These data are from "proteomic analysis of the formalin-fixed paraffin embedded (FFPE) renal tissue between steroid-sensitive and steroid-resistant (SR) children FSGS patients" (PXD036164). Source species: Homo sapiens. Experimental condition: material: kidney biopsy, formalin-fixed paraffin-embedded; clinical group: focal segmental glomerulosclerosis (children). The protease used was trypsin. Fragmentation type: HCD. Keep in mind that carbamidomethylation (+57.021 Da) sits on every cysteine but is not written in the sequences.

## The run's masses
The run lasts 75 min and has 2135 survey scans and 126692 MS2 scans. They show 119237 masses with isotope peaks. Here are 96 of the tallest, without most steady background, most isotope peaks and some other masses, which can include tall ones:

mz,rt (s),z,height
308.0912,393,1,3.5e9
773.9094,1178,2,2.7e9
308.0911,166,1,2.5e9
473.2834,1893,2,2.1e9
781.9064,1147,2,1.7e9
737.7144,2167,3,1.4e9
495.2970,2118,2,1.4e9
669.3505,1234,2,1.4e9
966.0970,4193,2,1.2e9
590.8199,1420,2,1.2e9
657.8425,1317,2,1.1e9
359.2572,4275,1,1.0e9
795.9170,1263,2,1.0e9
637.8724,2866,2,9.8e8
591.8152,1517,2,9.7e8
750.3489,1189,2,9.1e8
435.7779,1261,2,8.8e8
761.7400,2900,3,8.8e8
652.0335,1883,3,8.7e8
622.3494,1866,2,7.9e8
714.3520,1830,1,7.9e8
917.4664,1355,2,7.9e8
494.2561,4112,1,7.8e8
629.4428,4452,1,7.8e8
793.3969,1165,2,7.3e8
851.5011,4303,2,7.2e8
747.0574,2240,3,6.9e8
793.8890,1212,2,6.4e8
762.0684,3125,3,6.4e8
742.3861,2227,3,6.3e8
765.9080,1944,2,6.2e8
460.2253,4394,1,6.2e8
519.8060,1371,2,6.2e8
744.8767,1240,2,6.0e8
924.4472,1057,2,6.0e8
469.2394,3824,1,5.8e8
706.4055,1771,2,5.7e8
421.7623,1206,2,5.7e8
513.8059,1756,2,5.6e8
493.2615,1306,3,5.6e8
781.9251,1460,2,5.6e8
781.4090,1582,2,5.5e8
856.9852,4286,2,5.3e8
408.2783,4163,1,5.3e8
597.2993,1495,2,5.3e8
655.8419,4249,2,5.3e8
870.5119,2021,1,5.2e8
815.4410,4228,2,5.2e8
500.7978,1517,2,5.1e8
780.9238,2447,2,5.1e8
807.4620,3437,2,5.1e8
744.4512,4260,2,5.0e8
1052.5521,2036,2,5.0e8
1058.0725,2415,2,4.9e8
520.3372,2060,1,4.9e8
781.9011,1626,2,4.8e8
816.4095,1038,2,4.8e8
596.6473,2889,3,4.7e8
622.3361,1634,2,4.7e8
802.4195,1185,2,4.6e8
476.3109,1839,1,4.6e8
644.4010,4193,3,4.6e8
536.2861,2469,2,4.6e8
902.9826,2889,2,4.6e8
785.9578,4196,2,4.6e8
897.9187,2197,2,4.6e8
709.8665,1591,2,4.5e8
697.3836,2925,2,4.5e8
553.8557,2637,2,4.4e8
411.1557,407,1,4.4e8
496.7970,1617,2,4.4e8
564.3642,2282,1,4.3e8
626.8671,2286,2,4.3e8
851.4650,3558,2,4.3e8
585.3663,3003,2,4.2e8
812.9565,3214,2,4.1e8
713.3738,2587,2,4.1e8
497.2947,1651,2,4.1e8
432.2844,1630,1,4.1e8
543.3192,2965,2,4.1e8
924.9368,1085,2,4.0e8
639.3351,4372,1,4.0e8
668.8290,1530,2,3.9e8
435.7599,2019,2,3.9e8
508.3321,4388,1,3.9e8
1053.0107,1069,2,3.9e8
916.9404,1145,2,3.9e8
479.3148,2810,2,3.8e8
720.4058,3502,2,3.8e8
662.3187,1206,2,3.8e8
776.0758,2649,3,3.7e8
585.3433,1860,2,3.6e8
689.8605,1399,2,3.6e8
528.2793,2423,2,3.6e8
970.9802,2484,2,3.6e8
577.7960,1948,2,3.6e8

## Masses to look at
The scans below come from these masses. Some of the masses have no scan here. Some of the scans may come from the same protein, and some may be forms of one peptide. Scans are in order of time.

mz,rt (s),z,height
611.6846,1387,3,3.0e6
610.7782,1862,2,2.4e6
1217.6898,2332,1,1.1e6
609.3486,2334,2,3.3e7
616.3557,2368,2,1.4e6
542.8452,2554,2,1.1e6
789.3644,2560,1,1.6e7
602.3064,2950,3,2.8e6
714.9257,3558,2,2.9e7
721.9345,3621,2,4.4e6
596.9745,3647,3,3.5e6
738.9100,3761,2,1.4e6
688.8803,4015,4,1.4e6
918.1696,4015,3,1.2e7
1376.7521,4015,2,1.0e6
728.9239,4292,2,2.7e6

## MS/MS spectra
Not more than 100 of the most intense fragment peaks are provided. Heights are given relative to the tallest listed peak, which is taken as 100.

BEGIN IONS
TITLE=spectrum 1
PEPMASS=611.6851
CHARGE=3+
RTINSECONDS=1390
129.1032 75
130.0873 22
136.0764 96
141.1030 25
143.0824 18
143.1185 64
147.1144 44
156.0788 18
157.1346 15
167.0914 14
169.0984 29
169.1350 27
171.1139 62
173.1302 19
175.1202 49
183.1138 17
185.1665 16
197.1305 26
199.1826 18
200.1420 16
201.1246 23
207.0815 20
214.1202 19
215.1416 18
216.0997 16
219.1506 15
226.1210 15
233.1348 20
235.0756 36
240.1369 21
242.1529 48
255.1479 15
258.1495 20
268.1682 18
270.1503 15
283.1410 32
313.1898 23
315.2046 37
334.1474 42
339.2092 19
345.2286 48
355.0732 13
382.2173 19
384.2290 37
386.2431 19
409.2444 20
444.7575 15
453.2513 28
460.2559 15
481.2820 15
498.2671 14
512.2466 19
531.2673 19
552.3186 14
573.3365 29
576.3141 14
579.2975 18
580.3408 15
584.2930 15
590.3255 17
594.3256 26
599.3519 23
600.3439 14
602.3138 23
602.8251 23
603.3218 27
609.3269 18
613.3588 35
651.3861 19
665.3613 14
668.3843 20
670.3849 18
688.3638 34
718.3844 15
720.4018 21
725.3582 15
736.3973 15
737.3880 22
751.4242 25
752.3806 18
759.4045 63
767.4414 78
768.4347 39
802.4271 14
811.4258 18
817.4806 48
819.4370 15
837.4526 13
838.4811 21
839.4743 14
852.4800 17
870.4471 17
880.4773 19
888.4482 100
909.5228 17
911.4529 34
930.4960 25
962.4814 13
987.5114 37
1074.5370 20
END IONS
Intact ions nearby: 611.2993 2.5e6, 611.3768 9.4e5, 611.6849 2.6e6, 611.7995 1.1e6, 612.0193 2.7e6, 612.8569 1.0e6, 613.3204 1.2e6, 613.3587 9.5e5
Peptide: VAAAPVAAATTAAPAAAAAPAK
How sure: 0.99
Fragment ions: 129.1032 [y1-H2O], 130.0873 [y1-NH3], 143.1185 [a2], 147.1144 [y1], 171.1139 [b2], 200.1420 [y2-H2O], 201.1246 [y2-NH3], 214.1202 [AAA internal], 240.1369 [AAP internal], 242.1529 [b3], 268.1682 [APV internal], 313.1898 [b4], 315.2046 [y3], 384.2290 [y9^2], 386.2431 [y4], 453.2513 [PAAAAA internal], 580.3408 [b7], 599.3519 [y7], 651.3861 [b8], 670.3849 [y8], 767.4414 [y9], 838.4811 [y10], 909.5228 [y11]

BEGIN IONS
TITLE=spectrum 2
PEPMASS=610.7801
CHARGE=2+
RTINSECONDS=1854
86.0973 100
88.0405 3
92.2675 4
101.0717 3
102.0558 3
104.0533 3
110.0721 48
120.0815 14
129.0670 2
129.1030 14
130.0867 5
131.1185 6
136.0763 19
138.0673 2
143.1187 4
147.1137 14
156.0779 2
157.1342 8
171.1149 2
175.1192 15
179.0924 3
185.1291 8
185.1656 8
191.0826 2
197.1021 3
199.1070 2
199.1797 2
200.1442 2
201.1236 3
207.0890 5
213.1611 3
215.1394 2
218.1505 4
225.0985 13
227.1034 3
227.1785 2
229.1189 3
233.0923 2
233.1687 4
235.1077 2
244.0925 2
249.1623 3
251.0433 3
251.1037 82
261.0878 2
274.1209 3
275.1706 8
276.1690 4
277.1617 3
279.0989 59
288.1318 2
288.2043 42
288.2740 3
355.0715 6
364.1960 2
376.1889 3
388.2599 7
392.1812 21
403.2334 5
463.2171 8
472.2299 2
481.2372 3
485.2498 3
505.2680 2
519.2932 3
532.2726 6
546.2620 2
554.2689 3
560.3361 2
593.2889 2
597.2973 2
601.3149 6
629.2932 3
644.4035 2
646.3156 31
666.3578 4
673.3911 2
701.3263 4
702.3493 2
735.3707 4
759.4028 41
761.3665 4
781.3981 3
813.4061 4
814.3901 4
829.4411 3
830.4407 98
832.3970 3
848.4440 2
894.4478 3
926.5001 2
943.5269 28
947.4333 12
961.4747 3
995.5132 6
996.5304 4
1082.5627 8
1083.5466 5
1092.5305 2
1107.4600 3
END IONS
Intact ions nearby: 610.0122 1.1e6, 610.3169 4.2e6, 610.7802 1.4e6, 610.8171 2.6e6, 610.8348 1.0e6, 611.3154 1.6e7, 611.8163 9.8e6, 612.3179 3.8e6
Peptide: LCGEFEYFR
How sure: 0.95
Fragment ions: 86.0973 [L/I immonium], 102.0558 [E immonium], 120.0815 [F immonium], 136.0763 [Y immonium], 175.1192 [y1], 274.1209 [b2], 485.2498 [y3], 761.3665 [y5], 947.4333 [y7], 1107.4600 [y8]
Probably mixed in: DYIALNEDLR, charge 2, m/z 611.32; its peaks: 279.0989 [b2], 288.2043 [y2], 392.1812 [b3], 403.2334 [y3], 463.2171 [b4], 532.2726 [y4], 646.3156 [y5], 759.4028 [y6], 830.4407 [y7], 943.5269 [y8]

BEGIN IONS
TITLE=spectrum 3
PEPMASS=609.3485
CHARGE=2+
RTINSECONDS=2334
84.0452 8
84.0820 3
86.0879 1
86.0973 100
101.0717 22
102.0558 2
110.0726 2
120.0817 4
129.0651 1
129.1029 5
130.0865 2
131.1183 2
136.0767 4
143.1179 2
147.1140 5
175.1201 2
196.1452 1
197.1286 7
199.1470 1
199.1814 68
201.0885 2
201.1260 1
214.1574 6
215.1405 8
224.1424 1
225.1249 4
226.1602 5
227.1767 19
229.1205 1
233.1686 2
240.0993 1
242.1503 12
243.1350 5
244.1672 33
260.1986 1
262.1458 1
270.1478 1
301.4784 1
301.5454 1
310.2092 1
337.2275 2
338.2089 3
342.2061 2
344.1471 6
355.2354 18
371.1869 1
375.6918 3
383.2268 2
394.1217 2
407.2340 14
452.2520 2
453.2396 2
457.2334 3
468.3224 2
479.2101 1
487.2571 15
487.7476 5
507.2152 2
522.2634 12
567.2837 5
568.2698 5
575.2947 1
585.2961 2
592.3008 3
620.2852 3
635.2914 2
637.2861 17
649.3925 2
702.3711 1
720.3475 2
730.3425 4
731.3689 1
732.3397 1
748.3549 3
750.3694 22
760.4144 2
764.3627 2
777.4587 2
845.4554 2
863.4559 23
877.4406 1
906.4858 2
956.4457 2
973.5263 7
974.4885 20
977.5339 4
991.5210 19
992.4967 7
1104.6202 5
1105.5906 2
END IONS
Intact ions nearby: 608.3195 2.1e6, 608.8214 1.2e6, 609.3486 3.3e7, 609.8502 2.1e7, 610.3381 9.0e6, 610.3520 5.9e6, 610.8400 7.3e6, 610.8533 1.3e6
Peptide: IIQLLDDYPK
How sure: 0.99
Fragment ions: 84.0452 [Q-NH3 immonium], 84.0820 [K-NH3 immonium], 86.0973 [L/I immonium], 101.0717 [Q immonium], 129.1029 [y1-H2O], 130.0865 [y1-NH3], 136.0767 [Y immonium], 147.1140 [y1], 199.1814 [a2], 201.1260 [LD-CO internal], 214.1574 [IQ-CO internal], 227.1767 [b2], 229.1205 [LD internal], 242.1503 [IQ internal], 244.1672 [y2], 337.2275 [b3-H2O], 338.2089 [b3-NH3], 342.2061 [LLD internal], 344.1471 [LDD internal], 355.2354 [b3], 375.6918 [y6^2], 407.2340 [y3], 457.2334 [LLDD internal], 468.3224 [b4], 487.2571 [y8-H2O^2], 487.7476 [y8-NH3^2], 507.2152 [LDDY internal], 522.2634 [y4], 637.2861 [y5], 750.3694 [y6], 845.4554 [y7-H2O], 863.4559 [y7], 974.4885 [y8-NH3], 991.5210 [y8], 1104.6202 [y9]

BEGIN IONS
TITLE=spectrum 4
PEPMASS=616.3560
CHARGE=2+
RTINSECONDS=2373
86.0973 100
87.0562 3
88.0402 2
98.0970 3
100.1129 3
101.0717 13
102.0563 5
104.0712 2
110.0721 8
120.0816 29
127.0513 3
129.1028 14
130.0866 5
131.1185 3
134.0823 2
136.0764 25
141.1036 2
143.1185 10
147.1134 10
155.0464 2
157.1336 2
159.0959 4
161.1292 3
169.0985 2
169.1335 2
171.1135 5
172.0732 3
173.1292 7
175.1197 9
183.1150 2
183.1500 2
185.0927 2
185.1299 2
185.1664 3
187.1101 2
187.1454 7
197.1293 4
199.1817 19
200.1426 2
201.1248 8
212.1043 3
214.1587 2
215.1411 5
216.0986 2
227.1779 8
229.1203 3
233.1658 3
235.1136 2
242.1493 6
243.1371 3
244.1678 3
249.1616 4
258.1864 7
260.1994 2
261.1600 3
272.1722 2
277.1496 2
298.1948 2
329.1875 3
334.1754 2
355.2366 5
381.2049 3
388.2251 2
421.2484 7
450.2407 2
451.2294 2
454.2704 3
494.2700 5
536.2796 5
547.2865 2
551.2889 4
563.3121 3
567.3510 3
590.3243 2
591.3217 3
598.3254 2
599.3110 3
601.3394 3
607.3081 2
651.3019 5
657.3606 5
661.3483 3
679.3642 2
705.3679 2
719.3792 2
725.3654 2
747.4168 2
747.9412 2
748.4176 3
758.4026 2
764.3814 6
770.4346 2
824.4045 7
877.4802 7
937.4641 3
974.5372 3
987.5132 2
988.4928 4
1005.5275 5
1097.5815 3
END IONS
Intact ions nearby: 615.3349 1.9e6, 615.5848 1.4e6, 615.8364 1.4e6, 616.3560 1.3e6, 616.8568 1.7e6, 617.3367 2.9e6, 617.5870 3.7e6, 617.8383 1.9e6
Peptide: no reliable match

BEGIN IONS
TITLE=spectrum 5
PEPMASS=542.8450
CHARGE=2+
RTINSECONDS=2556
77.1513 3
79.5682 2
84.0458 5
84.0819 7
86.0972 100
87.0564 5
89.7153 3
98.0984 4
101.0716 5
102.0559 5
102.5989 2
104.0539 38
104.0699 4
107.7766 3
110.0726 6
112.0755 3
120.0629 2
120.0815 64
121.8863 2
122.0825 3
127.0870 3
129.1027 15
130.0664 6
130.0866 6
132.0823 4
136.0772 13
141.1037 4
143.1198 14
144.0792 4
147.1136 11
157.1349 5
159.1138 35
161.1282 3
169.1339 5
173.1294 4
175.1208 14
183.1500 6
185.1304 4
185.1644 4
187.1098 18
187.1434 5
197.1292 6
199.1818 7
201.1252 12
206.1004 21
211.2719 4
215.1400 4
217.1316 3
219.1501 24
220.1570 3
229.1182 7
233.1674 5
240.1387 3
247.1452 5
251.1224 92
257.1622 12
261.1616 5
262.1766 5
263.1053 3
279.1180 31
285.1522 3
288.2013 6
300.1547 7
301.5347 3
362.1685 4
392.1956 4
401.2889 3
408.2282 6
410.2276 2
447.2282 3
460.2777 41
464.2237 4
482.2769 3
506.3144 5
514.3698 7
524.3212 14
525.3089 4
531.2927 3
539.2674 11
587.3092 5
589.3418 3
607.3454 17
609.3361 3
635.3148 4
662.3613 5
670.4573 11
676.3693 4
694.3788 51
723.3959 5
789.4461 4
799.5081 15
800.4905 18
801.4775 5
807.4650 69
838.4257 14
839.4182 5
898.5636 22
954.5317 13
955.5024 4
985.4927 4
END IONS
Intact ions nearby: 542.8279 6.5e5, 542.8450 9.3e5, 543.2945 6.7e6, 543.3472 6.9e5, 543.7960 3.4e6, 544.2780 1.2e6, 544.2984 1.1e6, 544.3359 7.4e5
Peptide: SVVEK[+27.9949]LILR
How sure: 0.75
Fragment ions: 84.0458 [E-H2O immonium], 86.0972 [L/I immonium], 102.0559 [E immonium], 159.1138 [a2], 175.1208 [y1], 187.1098 [b2], 288.2013 [y2], 401.2889 [y3], 514.3698 [y4], 670.4573 [y5], 799.5081 [y6], 898.5636 [y7]

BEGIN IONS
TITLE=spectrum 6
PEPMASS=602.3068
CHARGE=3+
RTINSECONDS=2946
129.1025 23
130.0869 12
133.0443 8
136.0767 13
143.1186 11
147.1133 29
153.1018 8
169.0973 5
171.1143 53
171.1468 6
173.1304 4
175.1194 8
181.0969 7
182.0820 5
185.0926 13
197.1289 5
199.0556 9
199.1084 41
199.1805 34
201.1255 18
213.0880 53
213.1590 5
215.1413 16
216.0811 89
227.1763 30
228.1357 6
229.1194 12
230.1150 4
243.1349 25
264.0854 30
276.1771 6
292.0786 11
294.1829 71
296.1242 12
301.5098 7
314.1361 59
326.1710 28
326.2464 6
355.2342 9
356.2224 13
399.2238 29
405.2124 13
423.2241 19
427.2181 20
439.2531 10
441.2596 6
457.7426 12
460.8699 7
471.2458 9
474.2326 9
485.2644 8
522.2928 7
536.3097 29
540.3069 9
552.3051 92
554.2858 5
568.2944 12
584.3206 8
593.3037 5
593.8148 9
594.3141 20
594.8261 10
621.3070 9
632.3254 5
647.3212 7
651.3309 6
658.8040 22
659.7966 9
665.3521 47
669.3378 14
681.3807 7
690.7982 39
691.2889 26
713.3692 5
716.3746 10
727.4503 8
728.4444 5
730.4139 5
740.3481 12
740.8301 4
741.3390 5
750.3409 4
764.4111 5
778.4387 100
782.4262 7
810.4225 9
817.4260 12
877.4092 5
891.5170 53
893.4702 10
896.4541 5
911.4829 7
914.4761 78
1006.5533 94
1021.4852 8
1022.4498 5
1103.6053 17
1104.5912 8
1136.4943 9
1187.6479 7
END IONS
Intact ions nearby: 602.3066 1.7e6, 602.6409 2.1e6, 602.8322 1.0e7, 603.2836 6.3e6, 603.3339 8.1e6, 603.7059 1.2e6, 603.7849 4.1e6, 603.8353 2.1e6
Peptide: LLVVPM[+15.9949]DGSHWFTMR
How sure: 0.90
Fragment ions: 175.1194 [y1], 199.1805 [a2], 227.1763 [b2], 326.2464 [b3], 554.2858 [y4], 690.7982 [y11^2], 740.3481 [y5], 877.4092 [y6], 1021.4852 [y8], 1136.4943 [y9]

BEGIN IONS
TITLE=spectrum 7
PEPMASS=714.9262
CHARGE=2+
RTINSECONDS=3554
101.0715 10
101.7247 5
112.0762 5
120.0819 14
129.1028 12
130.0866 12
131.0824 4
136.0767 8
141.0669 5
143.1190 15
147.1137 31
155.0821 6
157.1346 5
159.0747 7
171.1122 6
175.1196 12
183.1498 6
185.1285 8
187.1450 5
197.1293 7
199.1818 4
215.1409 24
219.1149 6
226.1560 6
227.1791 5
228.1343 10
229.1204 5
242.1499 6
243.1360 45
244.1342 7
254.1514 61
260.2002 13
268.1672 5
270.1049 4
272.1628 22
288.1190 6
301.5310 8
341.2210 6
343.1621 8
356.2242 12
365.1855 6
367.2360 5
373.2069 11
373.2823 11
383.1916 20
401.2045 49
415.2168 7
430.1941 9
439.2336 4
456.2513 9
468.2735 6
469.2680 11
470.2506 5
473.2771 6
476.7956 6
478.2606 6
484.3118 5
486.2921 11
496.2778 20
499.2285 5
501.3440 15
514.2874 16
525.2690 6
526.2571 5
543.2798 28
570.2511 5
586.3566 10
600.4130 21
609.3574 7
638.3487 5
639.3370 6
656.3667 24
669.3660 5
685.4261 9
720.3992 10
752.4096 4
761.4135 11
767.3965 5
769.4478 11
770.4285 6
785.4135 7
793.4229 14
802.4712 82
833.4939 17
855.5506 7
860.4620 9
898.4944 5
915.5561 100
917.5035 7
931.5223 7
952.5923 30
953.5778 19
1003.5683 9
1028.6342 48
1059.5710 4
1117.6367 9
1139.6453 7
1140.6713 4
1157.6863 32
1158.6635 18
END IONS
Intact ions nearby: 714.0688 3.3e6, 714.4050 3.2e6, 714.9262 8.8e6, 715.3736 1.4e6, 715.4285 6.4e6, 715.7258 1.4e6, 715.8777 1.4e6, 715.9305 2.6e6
Peptide: GTIEILSDVQLIK
How sure: 0.99
Fragment ions: 101.0715 [Q immonium], 129.1028 [y1-H2O], 130.0866 [y1-NH3], 131.0824 [a2], 141.0669 [b2-H2O], 147.1137 [y1], 159.0747 [b2], 187.1450 [TI-CO internal], 197.1293 [TI-H2O internal], 215.1409 [TI internal], 228.1343 [VQ internal], 242.1499 [QL internal], 243.1360 [IE internal], 254.1514 [b3-H2O], 260.2002 [y2], 272.1628 [b3], 341.2210 [VQL internal], 343.1621 [DVQ internal], 373.2823 [y3], 383.1916 [b4-H2O], 401.2045 [b4], 430.1941 [SDVQ internal], 456.2513 [DVQL internal], 484.3118 [y4-NH3], 486.2921 [a5], 496.2778 [b5-H2O], 501.3440 [y4], 514.2874 [b5], 600.4130 [y5], 609.3574 [b6-H2O], 802.4712 [y7], 915.5561 [y8], 1028.6342 [y9], 1140.6713 [y10-NH3], 1157.6863 [y10]

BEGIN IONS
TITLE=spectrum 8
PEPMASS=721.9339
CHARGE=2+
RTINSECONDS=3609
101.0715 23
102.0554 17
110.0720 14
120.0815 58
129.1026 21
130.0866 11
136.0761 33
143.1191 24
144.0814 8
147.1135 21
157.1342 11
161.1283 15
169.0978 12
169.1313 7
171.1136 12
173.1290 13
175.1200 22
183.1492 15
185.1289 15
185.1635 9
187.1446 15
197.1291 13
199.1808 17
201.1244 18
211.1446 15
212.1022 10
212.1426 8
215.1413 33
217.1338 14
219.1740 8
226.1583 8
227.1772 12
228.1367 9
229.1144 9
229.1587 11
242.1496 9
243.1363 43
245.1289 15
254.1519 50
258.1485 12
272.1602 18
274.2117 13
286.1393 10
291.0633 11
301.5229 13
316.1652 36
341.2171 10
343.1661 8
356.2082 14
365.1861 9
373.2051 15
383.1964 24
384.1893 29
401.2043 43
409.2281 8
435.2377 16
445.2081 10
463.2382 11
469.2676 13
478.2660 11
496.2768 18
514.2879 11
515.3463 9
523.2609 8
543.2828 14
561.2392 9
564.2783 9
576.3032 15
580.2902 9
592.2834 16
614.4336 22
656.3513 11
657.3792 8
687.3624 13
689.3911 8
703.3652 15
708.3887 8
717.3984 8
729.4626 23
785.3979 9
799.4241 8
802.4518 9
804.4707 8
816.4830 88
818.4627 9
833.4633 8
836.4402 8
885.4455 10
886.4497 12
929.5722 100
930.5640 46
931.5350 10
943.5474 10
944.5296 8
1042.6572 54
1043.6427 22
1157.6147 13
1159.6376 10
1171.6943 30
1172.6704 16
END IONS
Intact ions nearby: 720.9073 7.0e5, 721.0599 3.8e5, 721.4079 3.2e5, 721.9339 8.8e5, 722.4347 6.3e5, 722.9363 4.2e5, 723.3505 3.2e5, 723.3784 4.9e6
Peptide: none found

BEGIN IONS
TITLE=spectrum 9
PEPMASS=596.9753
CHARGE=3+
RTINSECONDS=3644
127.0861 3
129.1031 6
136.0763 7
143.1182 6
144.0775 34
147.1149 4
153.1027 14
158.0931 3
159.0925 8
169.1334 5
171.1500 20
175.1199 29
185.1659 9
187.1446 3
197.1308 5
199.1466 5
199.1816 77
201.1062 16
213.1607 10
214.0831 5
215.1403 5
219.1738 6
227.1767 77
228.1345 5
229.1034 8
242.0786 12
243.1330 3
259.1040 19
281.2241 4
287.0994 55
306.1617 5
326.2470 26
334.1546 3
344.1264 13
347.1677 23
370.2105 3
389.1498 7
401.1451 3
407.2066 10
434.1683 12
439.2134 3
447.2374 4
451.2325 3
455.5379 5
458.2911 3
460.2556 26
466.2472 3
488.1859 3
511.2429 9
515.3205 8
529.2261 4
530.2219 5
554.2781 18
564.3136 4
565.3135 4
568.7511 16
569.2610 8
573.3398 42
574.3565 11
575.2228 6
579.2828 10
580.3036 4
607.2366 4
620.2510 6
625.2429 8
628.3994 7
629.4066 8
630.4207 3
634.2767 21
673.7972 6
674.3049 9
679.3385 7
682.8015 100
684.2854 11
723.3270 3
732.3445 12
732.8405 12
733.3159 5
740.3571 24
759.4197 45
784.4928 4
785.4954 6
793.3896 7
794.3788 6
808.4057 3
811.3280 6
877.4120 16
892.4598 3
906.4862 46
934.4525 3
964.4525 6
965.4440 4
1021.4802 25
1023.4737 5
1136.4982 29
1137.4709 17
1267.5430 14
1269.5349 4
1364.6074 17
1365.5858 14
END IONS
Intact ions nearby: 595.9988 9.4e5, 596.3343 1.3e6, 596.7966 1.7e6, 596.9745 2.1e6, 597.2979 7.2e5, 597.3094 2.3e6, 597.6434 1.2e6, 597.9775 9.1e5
Compared with scan 6, this peptide measures about 15.99 Da lighter. Shared peaks include that scan's b2, b3, y1, y4, y5, y6, y8 and y9. Shifted by that mass, divided by the ion's charge: scan 6's y11^2 to 682.8015.
Peptide: LLVVPMDGSHWFTMR
How sure: 0.99
Fragment ions: 158.0931 [y1-NH3], 159.0925 [W immonium], 169.1334 [VP-CO internal], 171.1500 [VV-CO internal], 175.1199 [y1], 185.1659 [LV-CO internal], 197.1308 [VP internal], 199.1466 [VV internal], 199.1816 [a2], 201.1062 [PM-CO internal], 213.1607 [LV internal], 227.1767 [b2], 229.1034 [PM internal], 306.1617 [y2], 326.2470 [b3], 334.1546 [WF internal], 407.2066 [y3], 439.2134 [y6^2], 488.1859 [PMDGS internal], 511.2429 [y8^2], 554.2781 [y4], 568.7511 [y9^2], 625.2429 [PMDGSH internal], 634.2767 [y10^2], 673.7972 [y11-H2O^2], 674.3049 [y11-H2O^2+i], 682.8015 [y11^2], 723.3270 [y5-NH3], 732.3445 [y12^2], 732.8405 [y12^2+i], 740.3571 [y5], 877.4120 [y6], 964.4525 [y7], 1021.4802 [y8], 1136.4982 [y9], 1267.5430 [y10], 1364.6074 [y11]

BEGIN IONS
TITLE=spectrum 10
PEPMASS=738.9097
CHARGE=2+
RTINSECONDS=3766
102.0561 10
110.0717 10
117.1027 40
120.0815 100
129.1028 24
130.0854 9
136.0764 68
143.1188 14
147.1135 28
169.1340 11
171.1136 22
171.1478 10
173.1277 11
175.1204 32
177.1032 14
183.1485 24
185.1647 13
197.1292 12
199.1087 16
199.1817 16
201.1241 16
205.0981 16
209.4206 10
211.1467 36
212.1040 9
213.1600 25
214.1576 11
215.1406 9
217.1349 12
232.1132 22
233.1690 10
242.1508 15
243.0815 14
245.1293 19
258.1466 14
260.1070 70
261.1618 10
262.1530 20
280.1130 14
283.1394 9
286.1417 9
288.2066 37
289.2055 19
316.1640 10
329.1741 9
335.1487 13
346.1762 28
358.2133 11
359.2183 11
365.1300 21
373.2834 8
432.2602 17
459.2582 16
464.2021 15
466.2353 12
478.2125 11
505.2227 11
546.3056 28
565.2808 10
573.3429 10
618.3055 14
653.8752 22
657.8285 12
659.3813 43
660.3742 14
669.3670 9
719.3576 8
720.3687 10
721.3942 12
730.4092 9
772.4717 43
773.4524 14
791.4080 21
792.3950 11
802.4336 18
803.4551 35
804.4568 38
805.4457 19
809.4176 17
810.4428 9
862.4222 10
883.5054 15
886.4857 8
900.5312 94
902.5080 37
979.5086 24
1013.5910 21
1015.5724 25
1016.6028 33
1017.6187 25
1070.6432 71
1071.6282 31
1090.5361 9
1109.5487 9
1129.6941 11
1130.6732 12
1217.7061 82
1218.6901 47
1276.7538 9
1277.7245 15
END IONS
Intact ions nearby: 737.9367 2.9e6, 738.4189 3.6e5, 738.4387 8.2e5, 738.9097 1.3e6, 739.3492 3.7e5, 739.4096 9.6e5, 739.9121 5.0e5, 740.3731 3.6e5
Peptide: VCFGIQLLNAVSR
How sure: 0.99
Fragment ions: 120.0815 [F immonium], 175.1204 [y1], 232.1132 [a2], 245.1293 [y2-NH3], 258.1466 [AVS internal], 260.1070 [b2], 262.1530 [y2], 365.1300 [CFG internal], 432.2602 [y4], 464.2021 [b4], 478.2125 [CFGI internal], 546.3056 [y5], 659.3813 [y6], 730.4092 [p-NH3^2], 772.4717 [y7], 883.5054 [y8-NH3], 900.5312 [y8], 1070.6432 [y10], 1217.7061 [y11]

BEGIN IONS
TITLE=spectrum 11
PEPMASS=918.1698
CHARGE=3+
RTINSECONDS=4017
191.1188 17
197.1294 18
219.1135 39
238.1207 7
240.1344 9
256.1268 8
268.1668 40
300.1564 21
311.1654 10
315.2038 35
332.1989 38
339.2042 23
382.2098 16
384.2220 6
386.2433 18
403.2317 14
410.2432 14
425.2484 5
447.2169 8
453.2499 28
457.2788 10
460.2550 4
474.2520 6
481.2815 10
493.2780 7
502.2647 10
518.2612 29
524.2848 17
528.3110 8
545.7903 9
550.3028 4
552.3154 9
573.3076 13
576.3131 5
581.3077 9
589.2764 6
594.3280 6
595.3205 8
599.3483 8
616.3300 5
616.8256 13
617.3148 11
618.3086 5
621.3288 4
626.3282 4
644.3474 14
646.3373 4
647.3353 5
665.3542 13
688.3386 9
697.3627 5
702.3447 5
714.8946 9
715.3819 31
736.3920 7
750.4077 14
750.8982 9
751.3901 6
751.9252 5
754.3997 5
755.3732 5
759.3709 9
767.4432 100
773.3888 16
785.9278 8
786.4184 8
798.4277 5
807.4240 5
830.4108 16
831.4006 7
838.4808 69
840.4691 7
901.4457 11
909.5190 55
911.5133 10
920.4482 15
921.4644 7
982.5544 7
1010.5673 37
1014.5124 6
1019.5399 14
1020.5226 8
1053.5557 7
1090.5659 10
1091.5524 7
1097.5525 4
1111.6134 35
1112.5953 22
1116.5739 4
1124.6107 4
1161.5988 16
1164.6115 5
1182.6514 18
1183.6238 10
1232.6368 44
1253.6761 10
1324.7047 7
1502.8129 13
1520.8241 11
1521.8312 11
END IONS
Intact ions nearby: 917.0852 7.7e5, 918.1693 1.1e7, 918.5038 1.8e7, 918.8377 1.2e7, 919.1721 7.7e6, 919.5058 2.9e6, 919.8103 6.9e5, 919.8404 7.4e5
Relative to scan 1, the neutral mass is about 919.45 Da heavier. The peaks in common include scan 1's y3, y4, y7, y9, y9^2, y10 and y11. Shifted by that mass: that scan's b2 to 1090.5659 (b11 here), b3 to 1161.5988 (b12 here), b4 to 1232.6368 (b13 here).
Peptide: AFLADPSAFVAAAPVAAATTAAPAAAAAPAK
How sure: 0.99
Fragment ions: 191.1188 [a2], 197.1294 [PV internal], 219.1135 [b2], 240.1344 [AAP internal], 268.1668 [APV internal], 300.1564 [LAD internal], 315.2038 [y3], 332.1989 [b3], 339.2042 [AAPV internal], 382.2098 [PAAAA internal], 384.2220 [y9^2], 386.2433 [y4], 403.2317 [b4], 410.2432 [PVAAA internal], 453.2499 [PAAAAA internal], 457.2788 [y5], 502.2647 [PSAFV internal], 518.2612 [b5], 528.3110 [y6], 573.3076 [PSAFVA internal], 599.3483 [y7], 702.3447 [b7], 750.4077 [y9-NH3], 751.9252 [y18-H2O^2], 755.3732 [b8-H2O], 767.4432 [y9], 773.3888 [b8], 838.4808 [y10], 909.5190 [y11], 920.4482 [b9], 1010.5673 [y12], 1019.5399 [b10], 1090.5659 [b11], 1111.6134 [y13], 1161.5988 [b12], 1182.6514 [y14], 1232.6368 [b13], 1253.6761 [y15], 1324.7047 [y16], 1502.8129 [y18-H2O], 1520.8241 [y18], 1521.8312 [y18+i]

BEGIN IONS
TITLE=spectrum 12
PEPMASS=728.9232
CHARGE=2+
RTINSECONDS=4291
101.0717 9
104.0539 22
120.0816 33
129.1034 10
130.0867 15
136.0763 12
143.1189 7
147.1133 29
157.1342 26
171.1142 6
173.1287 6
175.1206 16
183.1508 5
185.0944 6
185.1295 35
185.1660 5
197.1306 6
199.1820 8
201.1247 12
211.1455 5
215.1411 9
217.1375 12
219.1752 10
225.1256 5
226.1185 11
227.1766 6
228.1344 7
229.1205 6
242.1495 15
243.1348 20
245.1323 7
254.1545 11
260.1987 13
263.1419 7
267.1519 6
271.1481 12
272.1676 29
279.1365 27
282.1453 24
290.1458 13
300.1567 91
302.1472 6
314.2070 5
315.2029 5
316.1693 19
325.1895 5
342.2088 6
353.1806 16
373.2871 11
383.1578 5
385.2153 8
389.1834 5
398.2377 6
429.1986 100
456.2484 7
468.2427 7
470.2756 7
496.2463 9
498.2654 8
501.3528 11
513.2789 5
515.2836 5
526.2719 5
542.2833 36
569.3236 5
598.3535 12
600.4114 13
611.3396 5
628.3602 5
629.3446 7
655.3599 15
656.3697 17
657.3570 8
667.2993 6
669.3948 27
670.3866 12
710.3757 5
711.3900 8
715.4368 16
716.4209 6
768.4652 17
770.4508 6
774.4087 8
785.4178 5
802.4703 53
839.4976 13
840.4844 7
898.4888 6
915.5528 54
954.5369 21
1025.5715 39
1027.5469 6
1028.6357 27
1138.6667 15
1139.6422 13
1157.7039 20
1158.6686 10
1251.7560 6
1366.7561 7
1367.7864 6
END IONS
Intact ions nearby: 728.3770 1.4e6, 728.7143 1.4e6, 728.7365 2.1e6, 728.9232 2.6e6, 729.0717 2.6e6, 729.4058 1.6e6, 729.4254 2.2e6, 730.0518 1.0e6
Relative to scan 7, the neutral mass is about 27.99 Da heavier. Recurring here: that scan's y1, y2, y5, y7, y8 and y9. Shifted by that mass: scan 7's b3 to 300.1567, b4 to 429.1986, b5 to 542.2833.
Peptide: [+27.9949]-GTIEILSDVQLIK
How sure: 0.90
Fragment ions: 101.0717 [Q immonium], 129.1034 [y1-H2O], 130.0867 [y1-NH3], 147.1133 [y1], 260.1987 [y2], 282.1453 [b3-H2O], 300.1567 [b3], 314.2070 [ILS internal], 429.1986 [b4], 456.2484 [DVQL internal], 542.2833 [b5], 600.4114 [y5], 715.4368 [y6], 802.4703 [y7], 915.5528 [y8], 1028.6357 [y9]

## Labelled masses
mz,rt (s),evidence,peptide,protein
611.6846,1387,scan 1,VAAAPVAAATTAAPAAAAAPAK,RPLP0
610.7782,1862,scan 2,LCGEFEYFR,ATP6V0D2
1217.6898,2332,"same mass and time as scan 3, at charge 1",IIQLLDDYPK,RPLP0 (or a close relative)
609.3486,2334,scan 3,IIQLLDDYPK,RPLP0 (or a close relative)
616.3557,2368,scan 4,unknown,-
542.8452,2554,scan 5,SVVEK[+27.9949]LILR (uncertain),"UGT1A9 (or a close relative), if the peptide is right"
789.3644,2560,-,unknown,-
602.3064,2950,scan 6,LLVVPM[+15.9949]DGSHWFTMR,UGT1A9
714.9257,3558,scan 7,GTIEILSDVQLIK,RPLP0 (or a close relative)
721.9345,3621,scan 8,unknown,-
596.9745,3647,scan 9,LLVVPMDGSHWFTMR,UGT1A9
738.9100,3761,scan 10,VCFGIQLLNAVSR,MGLL
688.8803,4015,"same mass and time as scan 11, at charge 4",AFLADPSAFVAAAPVAAATTAAPAAAAAPAK,RPLP0
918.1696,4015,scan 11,AFLADPSAFVAAAPVAAATTAAPAAAAAPAK,RPLP0
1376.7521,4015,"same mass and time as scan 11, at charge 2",AFLADPSAFVAAAPVAAATTAAPAAAAAPAK,RPLP0
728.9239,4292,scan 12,[+27.9949]-GTIEILSDVQLIK,RPLP0 (or a close relative)

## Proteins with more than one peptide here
- Scans 1, 3, 7, 11 and 12: 4 peptides of Large ribosomal subunit protein uL10 (RPLP0, P05388). These scans cover residues 17-26, 150-162 and 267-297 of its 317 residues. 2 of the peptides could also come from a close relative.